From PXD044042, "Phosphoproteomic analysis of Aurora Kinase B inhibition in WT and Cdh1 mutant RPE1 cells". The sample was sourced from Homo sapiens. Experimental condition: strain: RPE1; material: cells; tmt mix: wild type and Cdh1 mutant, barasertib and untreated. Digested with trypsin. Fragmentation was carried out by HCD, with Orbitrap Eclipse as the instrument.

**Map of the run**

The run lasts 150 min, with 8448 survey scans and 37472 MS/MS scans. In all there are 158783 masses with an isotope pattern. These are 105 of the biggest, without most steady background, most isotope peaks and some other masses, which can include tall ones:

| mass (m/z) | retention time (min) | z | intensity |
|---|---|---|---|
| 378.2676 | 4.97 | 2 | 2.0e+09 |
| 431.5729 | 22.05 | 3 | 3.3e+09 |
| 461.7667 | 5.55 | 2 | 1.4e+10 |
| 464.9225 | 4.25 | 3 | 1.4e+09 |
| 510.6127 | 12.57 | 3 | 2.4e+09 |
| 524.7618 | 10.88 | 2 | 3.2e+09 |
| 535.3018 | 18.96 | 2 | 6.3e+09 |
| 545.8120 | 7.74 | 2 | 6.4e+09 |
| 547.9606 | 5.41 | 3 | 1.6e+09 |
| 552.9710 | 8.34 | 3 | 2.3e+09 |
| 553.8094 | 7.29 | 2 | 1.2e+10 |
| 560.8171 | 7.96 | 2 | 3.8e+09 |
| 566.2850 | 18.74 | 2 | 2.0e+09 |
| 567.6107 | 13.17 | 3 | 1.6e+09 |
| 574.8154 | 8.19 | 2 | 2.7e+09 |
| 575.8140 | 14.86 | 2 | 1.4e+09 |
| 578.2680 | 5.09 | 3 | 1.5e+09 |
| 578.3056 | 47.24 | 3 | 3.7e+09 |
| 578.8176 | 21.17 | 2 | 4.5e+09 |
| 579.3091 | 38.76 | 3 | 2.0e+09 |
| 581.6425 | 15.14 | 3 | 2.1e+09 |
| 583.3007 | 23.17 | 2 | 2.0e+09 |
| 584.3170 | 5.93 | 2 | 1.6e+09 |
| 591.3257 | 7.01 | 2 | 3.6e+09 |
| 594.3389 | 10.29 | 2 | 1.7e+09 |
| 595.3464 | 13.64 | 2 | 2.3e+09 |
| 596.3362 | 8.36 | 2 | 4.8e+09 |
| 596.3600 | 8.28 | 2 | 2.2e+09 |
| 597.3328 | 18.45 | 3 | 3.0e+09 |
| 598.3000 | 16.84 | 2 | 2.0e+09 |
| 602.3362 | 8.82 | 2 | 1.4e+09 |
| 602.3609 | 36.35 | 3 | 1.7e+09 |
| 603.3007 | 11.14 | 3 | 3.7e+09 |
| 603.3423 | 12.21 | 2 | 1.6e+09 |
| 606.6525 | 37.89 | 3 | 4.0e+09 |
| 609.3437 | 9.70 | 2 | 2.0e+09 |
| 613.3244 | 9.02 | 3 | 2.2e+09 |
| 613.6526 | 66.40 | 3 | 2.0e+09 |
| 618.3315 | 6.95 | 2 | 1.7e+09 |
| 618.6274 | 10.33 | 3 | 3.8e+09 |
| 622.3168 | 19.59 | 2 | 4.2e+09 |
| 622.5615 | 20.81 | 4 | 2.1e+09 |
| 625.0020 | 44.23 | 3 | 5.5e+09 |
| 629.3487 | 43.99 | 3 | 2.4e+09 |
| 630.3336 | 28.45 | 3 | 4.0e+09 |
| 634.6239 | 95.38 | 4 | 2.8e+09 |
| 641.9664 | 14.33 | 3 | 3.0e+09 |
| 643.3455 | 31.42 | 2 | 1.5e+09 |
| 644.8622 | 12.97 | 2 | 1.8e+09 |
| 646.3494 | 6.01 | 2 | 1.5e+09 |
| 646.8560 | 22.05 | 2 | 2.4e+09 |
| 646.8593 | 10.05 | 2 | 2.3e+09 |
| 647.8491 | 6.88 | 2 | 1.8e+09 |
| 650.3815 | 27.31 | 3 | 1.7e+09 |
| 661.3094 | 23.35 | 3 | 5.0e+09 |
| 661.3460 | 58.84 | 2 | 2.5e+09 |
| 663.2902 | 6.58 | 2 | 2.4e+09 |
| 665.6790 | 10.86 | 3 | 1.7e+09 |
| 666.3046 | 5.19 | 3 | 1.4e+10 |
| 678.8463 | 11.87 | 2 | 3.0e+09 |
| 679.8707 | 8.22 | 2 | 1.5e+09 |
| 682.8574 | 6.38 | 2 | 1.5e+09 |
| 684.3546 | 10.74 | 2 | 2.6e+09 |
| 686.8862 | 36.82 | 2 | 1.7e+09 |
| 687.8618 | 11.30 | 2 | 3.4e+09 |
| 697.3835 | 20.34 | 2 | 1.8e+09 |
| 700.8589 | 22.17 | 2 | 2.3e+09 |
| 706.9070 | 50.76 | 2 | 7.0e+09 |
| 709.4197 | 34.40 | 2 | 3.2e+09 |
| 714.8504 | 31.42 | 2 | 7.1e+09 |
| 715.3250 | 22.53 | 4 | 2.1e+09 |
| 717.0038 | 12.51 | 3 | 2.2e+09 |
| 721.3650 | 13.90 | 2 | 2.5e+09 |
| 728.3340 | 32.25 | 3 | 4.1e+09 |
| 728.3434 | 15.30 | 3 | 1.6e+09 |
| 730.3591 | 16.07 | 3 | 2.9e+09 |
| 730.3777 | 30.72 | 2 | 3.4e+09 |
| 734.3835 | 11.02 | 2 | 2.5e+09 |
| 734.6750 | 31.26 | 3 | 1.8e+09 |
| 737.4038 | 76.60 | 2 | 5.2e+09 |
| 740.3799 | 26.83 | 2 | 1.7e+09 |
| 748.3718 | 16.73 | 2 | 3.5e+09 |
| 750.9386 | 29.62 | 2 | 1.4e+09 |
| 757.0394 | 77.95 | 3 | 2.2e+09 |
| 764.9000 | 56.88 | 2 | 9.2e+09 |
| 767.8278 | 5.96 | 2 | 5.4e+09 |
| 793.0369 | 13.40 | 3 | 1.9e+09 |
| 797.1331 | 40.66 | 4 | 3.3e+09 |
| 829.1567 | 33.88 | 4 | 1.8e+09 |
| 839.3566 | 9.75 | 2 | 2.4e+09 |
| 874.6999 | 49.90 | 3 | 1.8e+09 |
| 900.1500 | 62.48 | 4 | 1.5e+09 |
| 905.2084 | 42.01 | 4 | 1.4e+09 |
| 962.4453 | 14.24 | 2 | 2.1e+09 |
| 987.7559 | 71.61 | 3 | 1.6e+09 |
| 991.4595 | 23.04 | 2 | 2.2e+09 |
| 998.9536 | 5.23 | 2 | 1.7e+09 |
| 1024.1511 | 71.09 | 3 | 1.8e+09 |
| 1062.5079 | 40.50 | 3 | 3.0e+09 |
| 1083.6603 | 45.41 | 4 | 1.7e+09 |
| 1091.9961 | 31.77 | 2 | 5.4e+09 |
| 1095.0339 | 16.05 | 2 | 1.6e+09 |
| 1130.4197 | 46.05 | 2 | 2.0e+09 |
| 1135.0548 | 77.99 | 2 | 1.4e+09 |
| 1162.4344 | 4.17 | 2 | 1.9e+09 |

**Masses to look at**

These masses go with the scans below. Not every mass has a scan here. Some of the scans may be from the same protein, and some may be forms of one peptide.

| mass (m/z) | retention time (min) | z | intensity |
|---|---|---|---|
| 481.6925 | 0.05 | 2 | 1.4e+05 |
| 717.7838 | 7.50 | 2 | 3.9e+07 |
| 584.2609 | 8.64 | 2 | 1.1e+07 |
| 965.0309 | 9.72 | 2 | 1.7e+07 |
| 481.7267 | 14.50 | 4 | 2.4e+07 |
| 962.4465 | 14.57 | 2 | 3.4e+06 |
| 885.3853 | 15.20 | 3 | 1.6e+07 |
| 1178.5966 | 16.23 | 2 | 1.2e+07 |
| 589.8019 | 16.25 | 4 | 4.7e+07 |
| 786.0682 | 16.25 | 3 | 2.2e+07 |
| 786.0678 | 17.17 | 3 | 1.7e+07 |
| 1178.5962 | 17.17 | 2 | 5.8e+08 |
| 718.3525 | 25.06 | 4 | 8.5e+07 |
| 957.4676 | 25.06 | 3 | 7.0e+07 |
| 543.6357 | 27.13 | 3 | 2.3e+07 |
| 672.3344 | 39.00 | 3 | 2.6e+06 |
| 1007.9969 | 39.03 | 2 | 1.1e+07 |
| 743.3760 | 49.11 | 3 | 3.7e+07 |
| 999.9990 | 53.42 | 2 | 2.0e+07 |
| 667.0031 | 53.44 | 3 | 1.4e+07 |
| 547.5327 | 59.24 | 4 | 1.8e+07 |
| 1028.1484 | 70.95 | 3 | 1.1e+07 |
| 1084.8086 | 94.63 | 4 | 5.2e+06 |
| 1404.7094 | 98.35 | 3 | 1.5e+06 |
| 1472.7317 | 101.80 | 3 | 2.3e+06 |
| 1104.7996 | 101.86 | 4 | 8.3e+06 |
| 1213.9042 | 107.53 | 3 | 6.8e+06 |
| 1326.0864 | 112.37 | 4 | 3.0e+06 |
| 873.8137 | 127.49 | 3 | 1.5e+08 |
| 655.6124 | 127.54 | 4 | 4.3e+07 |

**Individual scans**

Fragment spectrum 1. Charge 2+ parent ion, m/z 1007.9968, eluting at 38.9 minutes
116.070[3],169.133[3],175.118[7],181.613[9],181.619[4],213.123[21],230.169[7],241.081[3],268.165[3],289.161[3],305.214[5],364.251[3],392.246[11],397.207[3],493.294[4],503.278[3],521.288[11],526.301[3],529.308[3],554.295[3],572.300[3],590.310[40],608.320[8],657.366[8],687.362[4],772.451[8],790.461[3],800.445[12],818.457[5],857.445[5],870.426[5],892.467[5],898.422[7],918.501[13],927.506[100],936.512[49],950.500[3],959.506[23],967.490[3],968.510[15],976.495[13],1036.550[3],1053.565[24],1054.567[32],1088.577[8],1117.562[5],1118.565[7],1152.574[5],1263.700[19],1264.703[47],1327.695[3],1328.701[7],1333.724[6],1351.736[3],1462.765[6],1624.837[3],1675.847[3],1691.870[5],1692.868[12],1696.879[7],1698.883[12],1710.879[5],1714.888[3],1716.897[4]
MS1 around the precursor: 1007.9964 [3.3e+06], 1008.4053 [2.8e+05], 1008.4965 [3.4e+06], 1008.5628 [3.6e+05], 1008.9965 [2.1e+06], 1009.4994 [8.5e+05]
Possible peptides:
1) [TMTpro]-SES[Phospho]PIPVAEQGTLM[Oxidation]R	probable
Source protein: Zinc finger BED domain-containing protein 6 (ZBED6, P86452)
Annotation:
590.310: b3-H3PO4
1053.565: y10-CH4SO
1263.700: y12-CH4SO
800.445: b5-H3PO4
392.246: b1
521.288: b2
657.366: y6-CH4SO
898.422: b5
175.118: y1
305.214: whole tag
857.445: y8-CH4SO
1117.562: y10
870.426: a5
687.362: b4-H3PO4
493.294: a2
529.308: y5-CH4SO
364.251: a1
1327.695: y12
503.278: b2-H2O

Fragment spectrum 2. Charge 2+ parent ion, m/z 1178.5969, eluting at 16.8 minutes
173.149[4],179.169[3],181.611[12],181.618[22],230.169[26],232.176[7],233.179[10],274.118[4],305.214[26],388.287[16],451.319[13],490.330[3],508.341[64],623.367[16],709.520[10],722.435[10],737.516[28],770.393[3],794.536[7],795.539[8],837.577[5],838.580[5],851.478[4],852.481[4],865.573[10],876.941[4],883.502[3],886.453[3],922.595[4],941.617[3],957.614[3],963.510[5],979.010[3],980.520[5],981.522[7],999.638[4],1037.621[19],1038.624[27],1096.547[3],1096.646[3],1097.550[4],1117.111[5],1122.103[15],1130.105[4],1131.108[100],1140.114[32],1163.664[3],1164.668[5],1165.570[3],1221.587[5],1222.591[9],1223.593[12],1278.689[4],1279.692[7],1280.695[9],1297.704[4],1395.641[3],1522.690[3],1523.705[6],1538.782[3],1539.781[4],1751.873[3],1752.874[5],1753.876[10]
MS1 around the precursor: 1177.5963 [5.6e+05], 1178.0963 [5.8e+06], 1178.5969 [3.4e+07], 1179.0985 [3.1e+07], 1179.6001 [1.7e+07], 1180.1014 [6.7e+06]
Possible peptides:
1) [TMTpro]-K[TMTpro]GAGDGS[Phospho]DEEVDGK[TMTpro]	confident
Source protein: Myosin-9 (MYH9, P35579)
Annotation:
508.341: y2
737.516: b1
305.214: whole tag
1037.621: b5
623.367: y3
451.319: y1
865.573: b3
722.435: y4
709.520: a1
794.536: b2
838.580: a3 isotope
837.577: a3
1221.587: y9-H3PO4
980.520: y6
922.595: b4
851.478: y5
1278.689: b8-H3PO4
490.330: y2-H2O
1163.664: b7-H3PO4

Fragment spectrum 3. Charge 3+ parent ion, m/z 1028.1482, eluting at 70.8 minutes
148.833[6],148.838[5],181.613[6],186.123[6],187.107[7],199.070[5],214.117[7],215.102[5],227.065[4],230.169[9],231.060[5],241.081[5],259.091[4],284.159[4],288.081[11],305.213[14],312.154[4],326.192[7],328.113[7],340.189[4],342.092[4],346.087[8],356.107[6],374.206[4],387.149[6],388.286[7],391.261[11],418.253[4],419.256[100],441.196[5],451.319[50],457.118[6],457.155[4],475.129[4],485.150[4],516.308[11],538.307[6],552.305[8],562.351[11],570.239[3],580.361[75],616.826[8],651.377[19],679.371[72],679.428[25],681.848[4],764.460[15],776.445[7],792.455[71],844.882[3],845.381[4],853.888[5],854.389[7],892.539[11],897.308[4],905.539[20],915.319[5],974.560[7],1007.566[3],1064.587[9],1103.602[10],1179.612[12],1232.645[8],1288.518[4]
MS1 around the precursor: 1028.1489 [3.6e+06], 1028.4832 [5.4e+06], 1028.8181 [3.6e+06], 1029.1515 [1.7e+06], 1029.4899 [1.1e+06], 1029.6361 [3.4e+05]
Possible peptides:
1) [TMTpro]-NPYLLS[Phospho]EEEDDDVDGDVNVEK[TMTpro]	confident
Source protein: Ribosome quality control complex subunit NEMF (NEMF, O60524)
Annotation:
419.256: b1
580.361: y2
679.371: b3
792.455: b4
451.319: y1
679.428: y3
905.539: b5
651.377: a3
764.460: a4
305.213: whole tag
1179.612: y8
562.351: y2-H2O
391.261: a1
892.539: y5
288.081: internal DGD
516.308: b2
1103.602: b7-H3PO4
1064.587: y7
346.087: internal DDD
1232.645: b8-H3PO4
214.117: internal VN
974.560: b6-H3PO4
187.107: internal DV-CO
776.445: y4-NH3
186.123: internal VN-CO
387.149: internal DVDG
241.081: internal EE-H2O
215.102: internal DV
231.060: internal DD
259.091: internal EE
374.206: internal PYL
475.129: internal EDDD
1007.566: y6

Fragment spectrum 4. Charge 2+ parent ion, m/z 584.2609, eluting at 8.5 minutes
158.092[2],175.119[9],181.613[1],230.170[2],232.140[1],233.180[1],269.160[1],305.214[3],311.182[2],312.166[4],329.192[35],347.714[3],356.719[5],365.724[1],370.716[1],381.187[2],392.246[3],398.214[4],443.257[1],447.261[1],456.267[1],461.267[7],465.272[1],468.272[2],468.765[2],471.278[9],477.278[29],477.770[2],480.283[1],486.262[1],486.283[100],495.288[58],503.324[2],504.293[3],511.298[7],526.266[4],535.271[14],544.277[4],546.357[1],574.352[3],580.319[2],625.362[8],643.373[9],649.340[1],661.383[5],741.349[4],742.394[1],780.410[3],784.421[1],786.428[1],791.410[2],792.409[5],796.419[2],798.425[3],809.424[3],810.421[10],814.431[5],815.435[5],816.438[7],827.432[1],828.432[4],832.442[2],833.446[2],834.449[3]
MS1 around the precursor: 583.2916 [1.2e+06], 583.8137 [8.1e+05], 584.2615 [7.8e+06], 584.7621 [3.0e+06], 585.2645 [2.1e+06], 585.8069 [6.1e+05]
Possible peptides:
1) [TMTpro]-SS[Phospho]LS[Phospho]PGR	probable
Source protein: Zinc finger BED domain-containing protein 6 (ZBED6, P86452) (or a close relative)
Annotation:
329.192: y3
535.271: p-H3PO4++
175.119: y1
511.298: y5-H3PO4
461.267: b2-H3PO4
741.349: b4-H3PO4
312.166: y3-NH3
398.214: y4-H3PO4
392.246: b1
305.214: whole tag
574.352: b3-H3PO4
158.092: y1-NH3
311.182: y3-H2O
232.140: y2

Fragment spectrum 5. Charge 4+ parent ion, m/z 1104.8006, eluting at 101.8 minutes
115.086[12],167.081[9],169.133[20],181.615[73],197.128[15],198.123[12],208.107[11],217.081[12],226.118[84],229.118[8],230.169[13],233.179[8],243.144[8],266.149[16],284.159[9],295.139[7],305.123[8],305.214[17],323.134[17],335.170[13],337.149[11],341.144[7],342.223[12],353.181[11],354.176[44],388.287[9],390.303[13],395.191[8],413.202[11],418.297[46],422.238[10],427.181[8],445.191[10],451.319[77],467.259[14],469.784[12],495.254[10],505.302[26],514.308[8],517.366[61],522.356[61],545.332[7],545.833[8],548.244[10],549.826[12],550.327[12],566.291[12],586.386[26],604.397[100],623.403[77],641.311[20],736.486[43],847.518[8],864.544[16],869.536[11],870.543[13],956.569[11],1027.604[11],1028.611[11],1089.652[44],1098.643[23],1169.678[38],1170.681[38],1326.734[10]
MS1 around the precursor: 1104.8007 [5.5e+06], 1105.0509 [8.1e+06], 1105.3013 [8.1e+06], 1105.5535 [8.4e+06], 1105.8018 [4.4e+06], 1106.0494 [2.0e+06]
Possible peptides:
1) [TMTpro]-LVSPPASAAASS[Phospho]PSSS[Phospho]PSPQPVSELDLSSEPQQLTAK[TMTpro]	unlikely
2) [TMTpro]-LVSPPASAAASS[Phospho]PSSSPS[Phospho]PQPVSELDLSSEPQQLTAK[TMTpro]	unlikely
3) [TMTpro]-LVSPPASAAASSPSSS[Phospho]PS[Phospho]PQPVSELDLSSEPQQLTAK[TMTpro]	unlikely
Source protein: Isoform 2 of Protein LSM14 homolog B (LSM14B, Q9BX40-2) (or a close relative), if the peptide is right
Annotation for the first candidate:
604.397: b3
226.118: internal PQ
451.319: y1
623.403: y3
522.356: y2
517.366: b2
418.297: b1
354.176: internal PQQ
1089.652: y7
736.486: y4
1170.681: b10 isotope
1169.678: b10
586.386: b3-H2O
1098.643: b9
169.133: internal PV-CO
641.311: internal PVSELD
305.214: whole tag
864.544: y5
266.149: internal PPA
197.128: internal PV
467.259: internal PQQL
390.303: a1
198.123: internal PQ-CO
217.081: internal SE
353.181: internal SPPA
956.569: b7
413.202: internal PVSE
869.536: b6
1027.604: b8
1028.611: b8 isotope
495.254: internal PPASAA
445.191: internal SELD
422.238: internal PQPV
284.159: internal VSP
847.518: y5-NH3
545.833: y7++ isotope
229.118: internal LD
545.332: y7++

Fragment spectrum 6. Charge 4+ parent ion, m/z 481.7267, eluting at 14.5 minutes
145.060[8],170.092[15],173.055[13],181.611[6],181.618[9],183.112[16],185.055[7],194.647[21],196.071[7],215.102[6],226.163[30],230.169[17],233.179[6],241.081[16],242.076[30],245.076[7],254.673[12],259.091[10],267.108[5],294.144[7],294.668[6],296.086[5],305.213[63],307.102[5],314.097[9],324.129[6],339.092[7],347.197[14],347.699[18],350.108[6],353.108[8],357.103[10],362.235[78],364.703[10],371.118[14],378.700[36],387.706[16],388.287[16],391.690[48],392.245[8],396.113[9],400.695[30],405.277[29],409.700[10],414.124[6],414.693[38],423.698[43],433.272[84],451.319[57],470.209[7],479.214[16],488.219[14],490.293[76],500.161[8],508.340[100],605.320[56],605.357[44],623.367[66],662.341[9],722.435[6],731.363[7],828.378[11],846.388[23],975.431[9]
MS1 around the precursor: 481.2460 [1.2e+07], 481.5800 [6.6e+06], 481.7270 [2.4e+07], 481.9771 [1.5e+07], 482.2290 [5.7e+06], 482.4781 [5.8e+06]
Relative to scan 2, this peptide measures about 432.30 Da lighter. Recurring here: scan 2's y1, y2, y3 and y4. Shifted by that mass: that scan's b2 to 362.235 (b1 here), b3 to 433.272 (b2 here), b4 to 490.293 (b3 here), b5 to 605.320 (b4 here).
Possible peptides:
1) [TMTpro]-GAGDGS[Phospho]DEEVDGK[TMTpro]	confident
Source protein: Myosin-9 (MYH9, P35579)
Annotation:
508.340: y2
433.272: b2
362.235: b1
490.293: b3
623.367: y3
305.213: whole tag
451.319: y1
605.320: b4
605.357: y3-H2O
226.163: y1++
405.277: a2
846.388: b7-H3PO4
241.081: internal EE-H2O
173.055: internal GD
254.673: y2++
259.091: internal EE
975.431: b8-H3PO4
662.341: b5
145.060: internal GD-CO
245.076: internal DE
731.363: b6-H3PO4
215.102: internal VD
722.435: y4

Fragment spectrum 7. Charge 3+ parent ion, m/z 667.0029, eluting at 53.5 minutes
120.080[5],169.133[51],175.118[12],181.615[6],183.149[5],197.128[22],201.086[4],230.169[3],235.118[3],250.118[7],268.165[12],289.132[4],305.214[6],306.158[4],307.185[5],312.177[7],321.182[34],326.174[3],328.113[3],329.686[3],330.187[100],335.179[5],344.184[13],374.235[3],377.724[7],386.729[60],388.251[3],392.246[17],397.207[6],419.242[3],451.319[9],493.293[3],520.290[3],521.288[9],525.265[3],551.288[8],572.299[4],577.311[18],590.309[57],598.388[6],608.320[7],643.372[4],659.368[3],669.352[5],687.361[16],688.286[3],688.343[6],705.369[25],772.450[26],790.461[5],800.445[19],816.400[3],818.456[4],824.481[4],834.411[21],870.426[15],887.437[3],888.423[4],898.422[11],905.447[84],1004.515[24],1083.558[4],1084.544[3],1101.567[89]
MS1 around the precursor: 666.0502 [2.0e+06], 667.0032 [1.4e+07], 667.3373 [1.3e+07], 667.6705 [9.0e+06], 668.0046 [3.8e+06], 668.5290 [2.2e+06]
Relative to scan 1, the neutral mass is about 15.99 Da lighter. Recurring here: scan 1's b1, b2, b5 and y1. Moved by the same mass: scan 1's y10 to 1101.567.
Possible peptides:
1) [TMTpro]-SES[Phospho]PIPVAEQGTLMR	confident
Source protein: Zinc finger BED domain-containing protein 6 (ZBED6, P86452)
Annotation:
1101.567: y10
905.447: y8
590.309: b3-H3PO4
169.133: internal PV-CO
705.369: y6
1004.515: y9
197.128: internal PV
834.411: y7
800.445: b5-H3PO4
577.311: y5
392.246: b1
687.361: b4-H3PO4
870.426: a5
344.184: y6-H2O++
175.118: y1
268.165: internal PVA
898.422: b5
521.288: b2
551.288: y10++
305.214: whole tag
688.343: y6-NH3
397.207: internal PVAE
201.086: internal AE
306.158: y2
289.132: y2-NH3
1083.558: y10-H2O
888.423: y8-NH3
1084.544: y10-NH3
419.242: y3
816.400: y7-H2O
887.437: y8-H2O
493.293: a2
520.290: y4
525.265: internal PVAEQ
688.286: b3

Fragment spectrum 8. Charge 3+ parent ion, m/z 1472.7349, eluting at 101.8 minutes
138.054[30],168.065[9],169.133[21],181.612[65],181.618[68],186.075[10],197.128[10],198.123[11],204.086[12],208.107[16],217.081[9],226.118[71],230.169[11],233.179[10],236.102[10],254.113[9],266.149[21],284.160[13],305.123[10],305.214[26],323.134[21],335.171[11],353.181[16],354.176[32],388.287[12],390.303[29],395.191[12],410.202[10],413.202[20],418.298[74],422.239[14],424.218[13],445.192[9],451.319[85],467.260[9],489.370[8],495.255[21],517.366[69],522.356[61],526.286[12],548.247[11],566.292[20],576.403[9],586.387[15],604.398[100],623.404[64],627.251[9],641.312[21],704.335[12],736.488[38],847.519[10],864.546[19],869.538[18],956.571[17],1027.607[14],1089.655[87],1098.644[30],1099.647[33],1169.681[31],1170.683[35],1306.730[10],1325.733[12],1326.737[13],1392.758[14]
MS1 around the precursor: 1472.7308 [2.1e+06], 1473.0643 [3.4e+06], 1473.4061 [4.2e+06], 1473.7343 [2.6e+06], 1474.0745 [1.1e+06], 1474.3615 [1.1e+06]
Possible peptides:
1) [TMTpro]-LVSPPASAAASS[Phospho]PSSS[Phospho]PSPQPVSELDLSSEPQQLTAK[TMTpro]	unlikely
2) [TMTpro]-LVSPPASAAASS[Phospho]PSSSPS[Phospho]PQPVSELDLSSEPQQLTAK[TMTpro]	unlikely
3) [TMTpro]-LVSPPASAAASSPSSS[Phospho]PS[Phospho]PQPVSELDLSSEPQQLTAK[TMTpro]	unlikely
4) [TMTpro]-LVSPPASAAASS[Phospho]PSSSPSPQPVS[Phospho]ELDLSSEPQQLTAK[TMTpro]	unlikely
Source protein: Isoform 2 of Protein LSM14 homolog B (LSM14B, Q9BX40-2) (or a close relative), if the peptide is right
Annotation for the first candidate:
604.398: b3
1089.655: y7
451.319: y1
418.298: b1
226.118: internal PQ
517.366: b2
623.404: y3
522.356: y2
736.488: y4
1170.683: b10 isotope
1099.647: b9 isotope
354.176: internal PQQ
1169.681: b10
1098.644: b9
390.303: a1
305.214: whole tag
169.133: internal PV-CO
641.312: internal PVSELD
495.255: internal PPASAA
266.149: internal PPA
413.202: internal PVSE
864.546: y5
869.538: b6
956.571: b7
353.181: internal SPPA
586.387: b3-H2O
1392.758: y10
422.239: internal PQPV
1027.607: b8
424.218: internal PPASA
284.160: internal VSP
1326.737: b12-H3PO4 isotope
1325.733: b12-H3PO4
526.286: internal PVSEL
198.123: internal PQ-CO
197.128: internal PV
847.519: y5-NH3
410.202: internal PSPQ
217.081: internal SE
445.192: internal SELD
467.260: internal PQQL
576.403: a3
489.370: a2

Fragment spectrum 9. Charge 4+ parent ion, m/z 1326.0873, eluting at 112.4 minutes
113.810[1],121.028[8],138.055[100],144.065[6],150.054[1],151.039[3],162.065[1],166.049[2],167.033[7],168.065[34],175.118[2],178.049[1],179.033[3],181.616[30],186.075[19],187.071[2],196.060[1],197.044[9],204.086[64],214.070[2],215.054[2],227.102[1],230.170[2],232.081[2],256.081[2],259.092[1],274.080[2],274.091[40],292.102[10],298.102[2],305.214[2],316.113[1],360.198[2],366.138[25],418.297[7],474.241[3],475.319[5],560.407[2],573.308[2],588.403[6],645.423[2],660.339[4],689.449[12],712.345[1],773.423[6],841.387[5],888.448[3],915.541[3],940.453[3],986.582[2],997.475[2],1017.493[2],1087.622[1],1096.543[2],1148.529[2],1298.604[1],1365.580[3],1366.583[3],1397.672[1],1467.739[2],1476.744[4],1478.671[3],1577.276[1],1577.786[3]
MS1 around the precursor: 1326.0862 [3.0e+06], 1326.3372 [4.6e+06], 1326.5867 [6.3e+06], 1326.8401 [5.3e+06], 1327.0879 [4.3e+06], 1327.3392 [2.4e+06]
Possible peptides: no peptide assigned

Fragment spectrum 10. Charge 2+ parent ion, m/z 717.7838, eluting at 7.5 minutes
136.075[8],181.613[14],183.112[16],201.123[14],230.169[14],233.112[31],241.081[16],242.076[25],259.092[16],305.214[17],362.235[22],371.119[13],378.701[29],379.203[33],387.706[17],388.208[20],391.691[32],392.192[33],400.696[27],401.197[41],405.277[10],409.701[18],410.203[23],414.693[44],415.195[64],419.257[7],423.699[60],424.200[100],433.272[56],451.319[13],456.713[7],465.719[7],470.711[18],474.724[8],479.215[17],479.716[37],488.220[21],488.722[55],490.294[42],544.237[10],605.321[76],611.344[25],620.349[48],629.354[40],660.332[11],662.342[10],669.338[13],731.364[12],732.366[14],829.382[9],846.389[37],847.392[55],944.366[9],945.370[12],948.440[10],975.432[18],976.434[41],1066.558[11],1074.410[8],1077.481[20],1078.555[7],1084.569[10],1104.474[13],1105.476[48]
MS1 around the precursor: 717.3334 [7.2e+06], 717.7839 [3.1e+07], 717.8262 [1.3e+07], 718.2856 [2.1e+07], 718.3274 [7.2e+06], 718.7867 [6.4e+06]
Against scan 6, this peptide measures about 489.32 Da lighter. Recurring here: that scan's b1, b2, b3, b4 and b5. Shifted by that mass: that scan's y4 to 233.112 (y2 here).
Possible peptides:
1) [TMTpro]-GAGDGS[Phospho]DEEVD	confident
Source protein: Myosin-9 (MYH9, P35579)
Annotation:
605.321: b4
433.272: b2
490.294: b3
846.389: b7-H3PO4
233.112: y2
362.235: b1
975.432: b8-H3PO4
305.214: whole tag
1104.474: b9-H3PO4
731.364: b6-H3PO4
405.277: a2
662.342: b5
944.366: b7

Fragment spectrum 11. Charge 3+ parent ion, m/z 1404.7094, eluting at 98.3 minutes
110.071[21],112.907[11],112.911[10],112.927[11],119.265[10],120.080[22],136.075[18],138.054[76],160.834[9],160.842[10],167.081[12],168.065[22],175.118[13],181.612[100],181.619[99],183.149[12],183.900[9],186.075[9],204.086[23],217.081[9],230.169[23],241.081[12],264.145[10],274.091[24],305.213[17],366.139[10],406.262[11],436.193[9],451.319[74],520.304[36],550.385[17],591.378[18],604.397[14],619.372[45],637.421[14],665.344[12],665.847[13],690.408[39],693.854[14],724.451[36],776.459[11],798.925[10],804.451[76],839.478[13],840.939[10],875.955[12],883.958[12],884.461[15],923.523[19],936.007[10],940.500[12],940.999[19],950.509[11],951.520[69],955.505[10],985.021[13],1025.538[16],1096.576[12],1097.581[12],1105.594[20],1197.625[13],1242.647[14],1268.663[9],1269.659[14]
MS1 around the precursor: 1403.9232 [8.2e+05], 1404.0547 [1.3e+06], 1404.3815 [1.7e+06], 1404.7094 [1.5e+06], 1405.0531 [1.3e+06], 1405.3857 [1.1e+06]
Possible peptides:
1) [TMTpro]-TNVANFPGHSGPITSIAFSEN[Deamidated]GYYLATAADDSSVK[TMTpro] with an M+1 precursor	probable
Source protein: Pre-mRNA-processing factor 19 (PRPF19, Q9UMS4)
Annotation:
804.451: b5
451.319: y1
951.520: b6
619.372: b3
690.408: b4
520.304: b2
724.451: y4
120.080: imm. F
110.071: imm. H
1105.594: b8
923.523: a6
940.999: b16-NH3++
136.075: imm. Y
591.378: a3
550.385: y2
305.213: whole tag
1025.538: y7
884.461: b15-H2O++ isotope
693.854: b11++
637.421: y3
1269.659: y10 isotope
1242.647: b9
985.021: b17++
839.478: y5
1197.625: y9
665.847: b10++ isotope
1097.581: y8 isotope
665.344: b10++
1096.576: y8
883.958: b15-H2O++
940.500: b16-H2O++
406.262: b1
776.459: a5
798.925: b13++
840.939: b14-NH3++
217.081: internal SE
436.193: internal PGHSG
1268.663: y10

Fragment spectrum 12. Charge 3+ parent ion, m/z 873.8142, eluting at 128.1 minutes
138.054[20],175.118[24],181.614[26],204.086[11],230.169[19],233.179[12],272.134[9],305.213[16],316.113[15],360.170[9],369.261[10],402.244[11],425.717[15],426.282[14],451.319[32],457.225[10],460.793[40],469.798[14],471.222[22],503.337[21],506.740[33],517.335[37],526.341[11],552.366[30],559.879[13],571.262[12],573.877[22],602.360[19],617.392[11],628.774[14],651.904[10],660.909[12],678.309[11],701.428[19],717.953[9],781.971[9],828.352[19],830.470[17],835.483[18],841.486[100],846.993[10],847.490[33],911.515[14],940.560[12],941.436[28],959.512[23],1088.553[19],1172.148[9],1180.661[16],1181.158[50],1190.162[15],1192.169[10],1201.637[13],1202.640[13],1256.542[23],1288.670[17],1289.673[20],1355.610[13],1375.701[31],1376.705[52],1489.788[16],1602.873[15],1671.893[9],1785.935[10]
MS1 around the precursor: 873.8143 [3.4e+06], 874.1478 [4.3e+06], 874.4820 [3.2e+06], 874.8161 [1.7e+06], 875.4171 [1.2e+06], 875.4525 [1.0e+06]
Possible peptides:
1) [TMTpro]-K[TMTpro]NS[Phospho]LISSLEEEVSILNR	confident
Source protein: Nuclear mitotic apparatus protein 1 (NUMA1, Q14980)
Annotation:
1376.705: y12 isotope
460.793: b3-H3PO4++
517.335: b4-H3PO4++
1375.701: y12
175.118: y1
959.512: y8
573.877: b5-H3PO4++
1289.673: y11 isotope
701.428: y6
602.360: y5
1088.553: y9
830.470: y7
1288.670: y11
305.213: whole tag
426.282: b2++
1202.640: y10 isotope
1201.637: y10
660.909: b7-H3PO4++
617.392: b6-H3PO4++
402.244: y3
369.261: b1++
781.971: b9-H3PO4++
272.134: y2-NH3

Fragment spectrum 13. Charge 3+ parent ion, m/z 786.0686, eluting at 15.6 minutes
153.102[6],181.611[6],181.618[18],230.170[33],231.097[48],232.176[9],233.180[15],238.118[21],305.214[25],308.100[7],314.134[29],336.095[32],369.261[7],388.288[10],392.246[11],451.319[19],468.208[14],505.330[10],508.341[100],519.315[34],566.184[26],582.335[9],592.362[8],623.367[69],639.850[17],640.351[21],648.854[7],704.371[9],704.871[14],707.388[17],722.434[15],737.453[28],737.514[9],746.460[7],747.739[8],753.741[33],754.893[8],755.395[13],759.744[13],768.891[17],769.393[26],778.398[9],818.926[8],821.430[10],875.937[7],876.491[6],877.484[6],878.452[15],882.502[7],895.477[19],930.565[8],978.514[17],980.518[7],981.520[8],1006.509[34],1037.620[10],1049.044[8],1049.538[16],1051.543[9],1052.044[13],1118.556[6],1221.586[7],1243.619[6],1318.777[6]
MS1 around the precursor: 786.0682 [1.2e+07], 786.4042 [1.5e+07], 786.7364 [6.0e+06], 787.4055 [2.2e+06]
The same neutral mass as scan 2, in a different charge state. The peaks in common include that scan's b1, b5, y1, y2, y3, y4 and y6.
Possible peptides:
1) [TMTpro]-K[TMTpro]GAGDGS[Phospho]DEEVDGK[TMTpro]	confident
Source protein: Myosin-9 (MYH9, P35579)
Annotation:
508.341: y2
623.367: y3
519.315: b5++
769.393: b10-H3PO4++ isotope
305.214: whole tag
640.351: b8-H3PO4++ isotope
451.319: y1
639.850: b8-H3PO4++
768.891: b10-H3PO4++
722.434: y4
704.871: b9-H3PO4++ isotope
1037.620: b5
704.371: b9-H3PO4++
582.335: b7-H3PO4++
737.514: b1
981.520: y6 isotope
1221.586: y9-H3PO4
369.261: b1++
875.937: b12-H3PO4++
980.518: y6
1243.619: b7-H2O

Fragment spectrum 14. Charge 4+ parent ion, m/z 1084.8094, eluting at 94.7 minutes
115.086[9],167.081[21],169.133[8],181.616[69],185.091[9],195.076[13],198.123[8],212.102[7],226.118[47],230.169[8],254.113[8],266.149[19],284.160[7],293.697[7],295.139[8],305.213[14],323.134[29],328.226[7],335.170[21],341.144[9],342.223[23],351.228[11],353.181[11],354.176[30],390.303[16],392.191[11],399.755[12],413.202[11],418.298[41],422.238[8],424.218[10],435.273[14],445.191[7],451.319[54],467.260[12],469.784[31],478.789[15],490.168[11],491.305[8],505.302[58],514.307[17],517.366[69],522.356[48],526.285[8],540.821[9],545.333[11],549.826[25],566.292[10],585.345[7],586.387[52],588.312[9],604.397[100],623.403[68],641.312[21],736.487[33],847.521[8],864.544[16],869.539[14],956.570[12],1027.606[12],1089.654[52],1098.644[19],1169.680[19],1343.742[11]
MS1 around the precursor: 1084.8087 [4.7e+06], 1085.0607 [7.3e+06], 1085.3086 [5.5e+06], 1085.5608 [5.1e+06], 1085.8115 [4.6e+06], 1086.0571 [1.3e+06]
Possible peptides:
1) [TMTpro]-LVSPPASAAASSPSSS[Phospho]PSPQPVSELDLSSEPQQLTAK[TMTpro]	unlikely
2) [TMTpro]-LVSPPASAAASSPSSSPS[Phospho]PQPVSELDLSSEPQQLTAK[TMTpro]	unlikely
3) [TMTpro]-LVSPPASAAASSPSSSPSPQPVSELDLS[Phospho]SEPQQLTAK[TMTpro]	unlikely
4) [TMTpro]-LVSPPASAAASSPSSSPSPQPVSELDLSS[Phospho]EPQQLTAK[TMTpro]	unlikely
Source protein: Isoform 2 of Protein LSM14 homolog B (LSM14B, Q9BX40-2) (or a close relative), if the peptide is right
Annotation for the first candidate:
604.397: b3
517.366: b2
623.403: y3
451.319: y1
1089.654: y7
586.387: b3-H2O
522.356: y2
226.118: internal PQ
418.298: b1
736.487: y4
354.176: internal PQQ
641.312: internal PVSELD
167.081: internal SP-H2O
266.149: internal PPA
1169.680: b10
1098.644: b9
390.303: a1
864.544: y5
869.539: b6
305.213: whole tag
1027.606: b8
467.260: internal PQQL
956.570: b7
353.181: internal SPPA
413.202: internal PVSE
1343.742: b12
545.333: y7++
424.218: internal PPASA
185.091: internal SP
847.521: y5-NH3
198.123: internal PQ-CO
526.285: internal PVSEL
422.238: internal PQPV
284.160: internal VSP
445.191: internal SELD

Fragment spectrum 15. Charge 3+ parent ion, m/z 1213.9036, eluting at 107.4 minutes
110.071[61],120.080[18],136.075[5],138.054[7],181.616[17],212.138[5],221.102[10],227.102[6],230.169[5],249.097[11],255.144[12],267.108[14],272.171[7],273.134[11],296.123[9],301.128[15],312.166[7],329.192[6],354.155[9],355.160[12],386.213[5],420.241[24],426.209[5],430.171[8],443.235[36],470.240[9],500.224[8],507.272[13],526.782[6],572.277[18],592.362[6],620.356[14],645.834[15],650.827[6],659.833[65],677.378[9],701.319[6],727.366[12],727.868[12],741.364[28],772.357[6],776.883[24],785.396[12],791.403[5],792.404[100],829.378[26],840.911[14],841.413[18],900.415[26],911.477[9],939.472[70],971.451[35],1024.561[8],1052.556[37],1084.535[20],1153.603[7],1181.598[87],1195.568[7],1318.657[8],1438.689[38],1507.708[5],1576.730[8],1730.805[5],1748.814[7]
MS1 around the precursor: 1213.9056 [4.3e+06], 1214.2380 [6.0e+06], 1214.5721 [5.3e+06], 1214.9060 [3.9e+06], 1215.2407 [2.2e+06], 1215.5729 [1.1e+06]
Possible peptides:
1) [TMTpro]-DSLGDFIEHYAQLGPSS[Phospho]PEQLAAGAEEGGGPR	probable
2) [TMTpro]-DSLGDFIEHYAQLGPS[Phospho]SPEQLAAGAEEGGGPR	unlikely
Source protein: Transcriptional regulator protein Pur-beta (PURB, Q96QR8)
Annotation for the first candidate:
792.404: b5
1181.598: b8
939.472: b6
659.833: b9++
110.071: imm. H
1438.689: y15
1052.556: b7
443.235: y5
971.451: y11
741.364: b10++
829.378: y9
900.415: y10
776.883: b11++
420.241: b1
1084.535: y12
572.277: y6
120.080: imm. F
841.413: b12++ isotope
301.128: internal HY
267.108: internal EH
840.911: b12++
620.356: b3
507.272: b2
255.144: y2-NH3
355.160: internal PEQ
273.134: internal HY-CO
249.097: internal EH-H2O
911.477: a6
677.378: b4
430.171: internal EHY
500.224: internal HYAQ
1318.657: b9
1024.561: a7
1153.603: a8
312.166: y3-NH3
1195.568: y13-NH3
272.171: y2
1748.814: y19-H3PO4
701.319: y7
227.102: internal PE
592.362: a3
329.192: y3
772.357: y8
650.827: b9-H2O++
1507.708: y16-H3PO4
136.075: imm. Y
426.209: y5-NH3
386.213: y4

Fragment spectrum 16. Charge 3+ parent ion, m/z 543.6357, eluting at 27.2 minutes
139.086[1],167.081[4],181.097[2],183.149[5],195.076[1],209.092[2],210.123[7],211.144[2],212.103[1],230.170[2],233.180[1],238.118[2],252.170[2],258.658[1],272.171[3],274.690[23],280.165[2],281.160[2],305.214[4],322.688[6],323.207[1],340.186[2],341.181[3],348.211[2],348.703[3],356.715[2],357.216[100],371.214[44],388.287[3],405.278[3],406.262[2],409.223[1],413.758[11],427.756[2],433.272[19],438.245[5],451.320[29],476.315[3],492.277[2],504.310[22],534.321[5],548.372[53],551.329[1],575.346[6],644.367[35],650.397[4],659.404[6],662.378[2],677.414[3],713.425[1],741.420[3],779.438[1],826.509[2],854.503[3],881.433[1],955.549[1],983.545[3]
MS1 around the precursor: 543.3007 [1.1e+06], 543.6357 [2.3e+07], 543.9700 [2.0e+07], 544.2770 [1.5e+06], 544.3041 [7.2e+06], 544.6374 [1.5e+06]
Possible peptides:
1) [TMTpro]-QAAS[Phospho]PLEPK[TMTpro]	confident
Source protein: Nuclear mitotic apparatus protein 1 (NUMA1, Q14980)
Annotation:
548.372: y2
644.367: b4-H3PO4
451.320: y1
274.690: y2++
504.310: b2
433.272: b1
659.404: y3-H2O
575.346: b3
183.149: internal PL-CO
305.214: whole tag
983.545: b7-H3PO4
741.420: b5-H3PO4
854.503: b6-H3PO4
476.315: a2
405.278: a1
677.414: y3
211.144: internal PL
340.186: internal PLE

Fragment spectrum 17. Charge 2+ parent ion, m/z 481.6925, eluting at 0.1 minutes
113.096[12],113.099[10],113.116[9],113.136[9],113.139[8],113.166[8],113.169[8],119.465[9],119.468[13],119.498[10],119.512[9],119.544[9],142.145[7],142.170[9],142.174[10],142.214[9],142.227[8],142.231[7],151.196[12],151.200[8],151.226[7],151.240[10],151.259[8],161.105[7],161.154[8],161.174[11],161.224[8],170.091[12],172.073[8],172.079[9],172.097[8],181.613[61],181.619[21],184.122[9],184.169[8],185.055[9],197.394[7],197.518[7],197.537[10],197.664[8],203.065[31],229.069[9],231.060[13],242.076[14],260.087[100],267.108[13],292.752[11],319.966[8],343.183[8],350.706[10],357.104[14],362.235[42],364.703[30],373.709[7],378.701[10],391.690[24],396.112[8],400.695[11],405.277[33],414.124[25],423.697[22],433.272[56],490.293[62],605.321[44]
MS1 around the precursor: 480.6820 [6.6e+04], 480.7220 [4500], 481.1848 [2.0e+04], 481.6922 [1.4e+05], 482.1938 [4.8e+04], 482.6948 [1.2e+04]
Relative to scan 10, this peptide measures about 472.18 Da lighter. Shared peaks include that scan's b1, b2, b3 and b4.
Possible peptides:
1) [TMTpro]-GAGDGS[Phospho]D	confident
Source protein: Myosin-9 (MYH9, P35579)
Annotation:
260.087: y3-H3PO4
490.293: b3
433.272: b2
605.321: b4
362.235: b1
405.277: a2
203.065: y2-H3PO4

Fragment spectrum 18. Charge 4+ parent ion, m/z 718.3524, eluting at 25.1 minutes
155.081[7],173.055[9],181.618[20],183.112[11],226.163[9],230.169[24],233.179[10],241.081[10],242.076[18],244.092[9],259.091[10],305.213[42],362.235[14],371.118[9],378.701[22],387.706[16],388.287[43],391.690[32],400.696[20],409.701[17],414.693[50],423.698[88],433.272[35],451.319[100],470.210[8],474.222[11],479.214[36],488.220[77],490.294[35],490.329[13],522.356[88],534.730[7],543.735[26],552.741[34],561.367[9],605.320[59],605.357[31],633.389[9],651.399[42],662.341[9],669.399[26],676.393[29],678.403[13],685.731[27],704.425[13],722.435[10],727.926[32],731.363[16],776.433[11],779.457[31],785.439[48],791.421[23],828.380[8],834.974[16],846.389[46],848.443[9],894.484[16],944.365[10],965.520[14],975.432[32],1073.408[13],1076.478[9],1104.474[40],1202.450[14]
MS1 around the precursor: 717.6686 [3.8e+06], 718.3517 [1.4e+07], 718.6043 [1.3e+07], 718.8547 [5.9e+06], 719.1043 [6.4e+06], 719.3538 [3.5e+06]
Relative to scan 6, this peptide measures about 946.50 Da heavier. Shared peaks include that scan's b1, b2, b3, b4, b5, y1 and y1++. Moved by the same mass, divided by the ion's charge: scan 6's y2++ to 727.926 (y9++ here).
Possible peptides:
1) [TMTpro]-GAGDGS[Phospho]DEEVDGK[TMTpro]ADGAEAK[TMTpro]	confident
Source protein: Myosin-9 (MYH9, P35579)
Annotation:
451.319: y1
522.356: y2
605.320: b4
785.439: y10++
846.389: b7-H3PO4
651.399: y3
305.213: whole tag
1104.474: b9-H3PO4
433.272: b2
490.294: b3
975.432: b8-H3PO4
727.926: y9++
779.457: y5
605.357: internal DGK[TMTpro]
676.393: internal DGK[TMTpro]A
894.484: y6
731.363: b6-H3PO4
834.974: y11++
965.520: y7
1202.450: b9
362.235: b1
704.425: y4-H2O
1073.408: b8
490.329: internal GK[TMTpro]
776.433: y10-H2O++
241.081: internal EE-H2O
259.091: internal EE
944.365: b7
722.435: y4
662.341: b5
633.389: y3-H2O
173.055: internal GD
226.163: y1++
244.092: internal AGD
561.367: internal GK[TMTpro]A

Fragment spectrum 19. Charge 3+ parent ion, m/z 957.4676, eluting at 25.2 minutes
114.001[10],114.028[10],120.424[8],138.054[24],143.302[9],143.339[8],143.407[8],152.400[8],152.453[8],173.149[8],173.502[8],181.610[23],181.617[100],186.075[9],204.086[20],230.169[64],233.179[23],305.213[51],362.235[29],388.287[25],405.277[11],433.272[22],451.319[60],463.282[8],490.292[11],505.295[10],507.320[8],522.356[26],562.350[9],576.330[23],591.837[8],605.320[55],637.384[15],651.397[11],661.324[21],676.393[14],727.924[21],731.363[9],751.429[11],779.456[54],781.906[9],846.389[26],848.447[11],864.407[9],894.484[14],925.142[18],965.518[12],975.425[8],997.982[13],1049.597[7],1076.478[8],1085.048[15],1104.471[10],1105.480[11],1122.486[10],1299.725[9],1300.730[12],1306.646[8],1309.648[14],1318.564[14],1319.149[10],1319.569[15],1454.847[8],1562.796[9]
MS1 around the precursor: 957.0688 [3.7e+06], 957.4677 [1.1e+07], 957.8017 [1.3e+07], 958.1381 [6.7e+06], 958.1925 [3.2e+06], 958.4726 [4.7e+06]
The same neutral mass as scan 18, in a different charge state and at about the same time. Shared peaks include scan 18's b4, y1, y2, y3, y5, y6, y7 and y9++.
Possible peptides:
1) [TMTpro]-GAGDGS[Phospho]DEEVDGK[TMTpro]ADGAEAK[TMTpro]	confident
Source protein: Myosin-9 (MYH9, P35579)
Annotation:
451.319: y1
605.320: b4
779.456: y5
305.213: whole tag
362.235: b1
522.356: y2
846.389: b7-H3PO4
433.272: b2
727.924: y9++
1319.569: b11-H3PO4 isotope
1318.564: b11-H3PO4
894.484: y6
676.393: internal DGK[TMTpro]A
965.518: y7
651.397: y3
490.292: b3
1105.480: b9-H3PO4 isotope
405.277: a2
1104.471: b9-H3PO4
731.363: b6-H3PO4
1454.847: y9
975.425: b8-H3PO4

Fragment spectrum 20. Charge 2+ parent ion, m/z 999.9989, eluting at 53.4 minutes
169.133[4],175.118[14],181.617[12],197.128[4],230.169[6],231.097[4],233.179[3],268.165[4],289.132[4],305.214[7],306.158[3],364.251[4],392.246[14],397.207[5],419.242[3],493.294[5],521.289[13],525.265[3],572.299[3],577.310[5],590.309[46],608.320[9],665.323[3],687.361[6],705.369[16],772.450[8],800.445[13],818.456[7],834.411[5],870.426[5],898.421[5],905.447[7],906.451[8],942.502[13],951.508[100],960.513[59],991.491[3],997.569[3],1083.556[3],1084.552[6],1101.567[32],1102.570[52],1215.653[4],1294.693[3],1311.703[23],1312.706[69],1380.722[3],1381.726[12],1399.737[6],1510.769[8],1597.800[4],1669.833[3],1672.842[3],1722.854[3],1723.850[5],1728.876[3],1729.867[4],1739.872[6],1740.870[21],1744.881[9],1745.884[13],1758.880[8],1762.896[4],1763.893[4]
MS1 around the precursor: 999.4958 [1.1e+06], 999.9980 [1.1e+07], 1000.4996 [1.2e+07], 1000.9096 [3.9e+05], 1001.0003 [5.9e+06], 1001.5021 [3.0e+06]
The same neutral mass as scan 7, in a different charge state and at about the same time. Recurring here: that scan's y1, y2, y3, y5, y6, y7, y8 and y10.
Possible peptides:
1) [TMTpro]-SES[Phospho]PIPVAEQGTLMR	confident
Source protein: Zinc finger BED domain-containing protein 6 (ZBED6, P86452)
Annotation:
590.309: b3-H3PO4
1101.567: y10
1311.703: y12
705.369: y6
392.246: b1
175.118: y1
800.445: b5-H3PO4
521.289: b2
1381.726: b11-H3PO4
906.451: y8 isotope
905.447: y8
305.214: whole tag
687.361: b4-H3PO4
1084.552: y10-NH3
397.207: internal PVAE
898.421: b5
834.411: y7
870.426: a5
577.310: y5
493.294: a2
268.165: internal PVA
364.251: a1
289.132: y2-NH3
525.265: internal PVAEQ
419.242: y3
1380.722: y13-H3PO4
306.158: y2
1083.556: y10-H2O

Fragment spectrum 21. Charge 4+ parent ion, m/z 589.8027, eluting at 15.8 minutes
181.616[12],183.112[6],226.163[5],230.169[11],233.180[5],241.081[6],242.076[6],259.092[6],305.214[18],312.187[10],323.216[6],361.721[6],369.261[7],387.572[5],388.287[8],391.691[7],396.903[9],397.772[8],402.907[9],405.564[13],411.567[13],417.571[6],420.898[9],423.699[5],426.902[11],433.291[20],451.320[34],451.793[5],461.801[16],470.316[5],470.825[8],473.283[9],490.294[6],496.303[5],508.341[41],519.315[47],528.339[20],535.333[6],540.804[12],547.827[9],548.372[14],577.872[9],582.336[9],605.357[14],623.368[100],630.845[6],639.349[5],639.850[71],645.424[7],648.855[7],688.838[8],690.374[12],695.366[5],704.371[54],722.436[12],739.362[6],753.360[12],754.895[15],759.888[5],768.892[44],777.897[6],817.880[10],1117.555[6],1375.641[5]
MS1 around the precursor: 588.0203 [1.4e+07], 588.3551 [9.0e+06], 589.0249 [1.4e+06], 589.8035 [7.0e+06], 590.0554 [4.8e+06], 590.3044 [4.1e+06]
The same neutral mass as scan 13, at another charge and at about the same time. Recurring here: that scan's b1++, b5++, y1, y2, y3 and y4.
Possible peptides:
1) [TMTpro]-K[TMTpro]GAGDGS[Phospho]DEEVDGK[TMTpro]	confident
Source protein: Myosin-9 (MYH9, P35579)
Annotation:
623.368: y3
639.850: b8-H3PO4++
704.371: b9-H3PO4++
519.315: b5++
768.892: b10-H3PO4++
508.341: y2
451.320: y1
433.291: b3++
305.214: whole tag
461.801: b4++
605.357: y3-H2O
722.436: y4
753.360: b9++
312.187: y3++
817.880: b10++
547.827: b6++
582.336: b7-H3PO4++
397.772: b2++
688.838: b8++
369.261: b1++
361.721: y4++
241.081: internal EE-H2O
259.092: internal EE
226.163: y1++

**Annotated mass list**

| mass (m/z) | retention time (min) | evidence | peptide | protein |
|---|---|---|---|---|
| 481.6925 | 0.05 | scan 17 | [TMTpro]-GAGDGS[Phospho]D | MYH9 |
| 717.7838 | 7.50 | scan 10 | [TMTpro]-GAGDGS[Phospho]DEEVD | MYH9 |
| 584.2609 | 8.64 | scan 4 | [TMTpro]-SS[Phospho]LS[Phospho]PGR | ZBED6 (or a close relative) |
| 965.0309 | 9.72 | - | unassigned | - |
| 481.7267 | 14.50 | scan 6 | [TMTpro]-GAGDGS[Phospho]DEEVDGK[TMTpro] | MYH9 |
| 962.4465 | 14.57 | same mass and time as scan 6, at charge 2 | [TMTpro]-GAGDGS[Phospho]DEEVDGK[TMTpro] | MYH9 |
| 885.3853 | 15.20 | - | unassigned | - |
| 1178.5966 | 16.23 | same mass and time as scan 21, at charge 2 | [TMTpro]-K[TMTpro]GAGDGS[Phospho]DEEVDGK[TMTpro] | MYH9 |
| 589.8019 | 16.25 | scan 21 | [TMTpro]-K[TMTpro]GAGDGS[Phospho]DEEVDGK[TMTpro] | MYH9 |
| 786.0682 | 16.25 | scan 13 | [TMTpro]-K[TMTpro]GAGDGS[Phospho]DEEVDGK[TMTpro] | MYH9 |
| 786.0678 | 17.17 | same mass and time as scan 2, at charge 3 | [TMTpro]-K[TMTpro]GAGDGS[Phospho]DEEVDGK[TMTpro] | MYH9 |
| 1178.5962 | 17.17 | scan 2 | [TMTpro]-K[TMTpro]GAGDGS[Phospho]DEEVDGK[TMTpro] | MYH9 |
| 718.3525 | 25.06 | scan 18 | [TMTpro]-GAGDGS[Phospho]DEEVDGK[TMTpro]ADGAEAK[TMTpro] | MYH9 |
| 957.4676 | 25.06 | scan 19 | [TMTpro]-GAGDGS[Phospho]DEEVDGK[TMTpro]ADGAEAK[TMTpro] | MYH9 |
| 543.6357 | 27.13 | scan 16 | [TMTpro]-QAAS[Phospho]PLEPK[TMTpro] | NUMA1 |
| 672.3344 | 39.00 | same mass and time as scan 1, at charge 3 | [TMTpro]-SES[Phospho]PIPVAEQGTLM[Oxidation]R | ZBED6 |
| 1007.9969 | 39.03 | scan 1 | [TMTpro]-SES[Phospho]PIPVAEQGTLM[Oxidation]R | ZBED6 |
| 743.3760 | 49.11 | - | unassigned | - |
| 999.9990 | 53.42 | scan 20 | [TMTpro]-SES[Phospho]PIPVAEQGTLMR | ZBED6 |
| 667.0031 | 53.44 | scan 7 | [TMTpro]-SES[Phospho]PIPVAEQGTLMR | ZBED6 |
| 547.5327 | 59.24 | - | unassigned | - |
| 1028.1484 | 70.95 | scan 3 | [TMTpro]-NPYLLS[Phospho]EEEDDDVDGDVNVEK[TMTpro] | NEMF |
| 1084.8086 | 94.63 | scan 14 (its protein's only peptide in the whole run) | [TMTpro]-LVSPPASAAASSPSSS[Phospho]PSPQPVSELDLSSEPQQLTAK[TMTpro] (only a guess) | LSM14B (or a close relative), if the peptide is right (rests on one peptide) |
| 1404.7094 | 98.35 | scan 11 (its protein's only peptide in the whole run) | [TMTpro]-TNVANFPGHSGPITSIAFSEN[Deamidated]GYYLATAADDSSVK[TMTpro] with an M+1 precursor | PRPF19 (rests on one peptide) |
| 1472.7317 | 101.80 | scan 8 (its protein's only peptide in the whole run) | [TMTpro]-LVSPPASAAASS[Phospho]PSSS[Phospho]PSPQPVSELDLSSEPQQLTAK[TMTpro] (only a guess) | LSM14B (or a close relative), if the peptide is right (rests on one peptide) |
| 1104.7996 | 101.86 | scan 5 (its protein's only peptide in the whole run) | [TMTpro]-LVSPPASAAASS[Phospho]PSSS[Phospho]PSPQPVSELDLSSEPQQLTAK[TMTpro] (only a guess) | LSM14B (or a close relative), if the peptide is right (rests on one peptide) |
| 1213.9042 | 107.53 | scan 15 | [TMTpro]-DSLGDFIEHYAQLGPSS[Phospho]PEQLAAGAEEGGGPR (site uncertain) | PURB |
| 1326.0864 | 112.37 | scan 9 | unassigned | - |
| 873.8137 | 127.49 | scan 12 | [TMTpro]-K[TMTpro]NS[Phospho]LISSLEEEVSILNR | NUMA1 |
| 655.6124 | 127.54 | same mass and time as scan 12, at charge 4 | [TMTpro]-K[TMTpro]NS[Phospho]LISSLEEEVSILNR | NUMA1 |

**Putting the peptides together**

- Scans 1, 4, 7 and 20: 2 peptides of Zinc finger BED domain-containing protein 6 (ZBED6, P86452). These scans cover residues 11-17 and 379-393 of its 979 residues. 1 of the peptides could also come from a close relative.
- Scans 2, 6, 10, 13, 17, 18, 19 and 21: 5 peptides of Myosin-9 (MYH9, P35579). These scans cover residues 1937-1957 of its 1960 residues.
- Scans 12 and 16: 2 peptides of Nuclear mitotic apparatus protein 1 (NUMA1, Q14980). These scans cover residues 268-276 and 1223-1239 of its 2115 residues.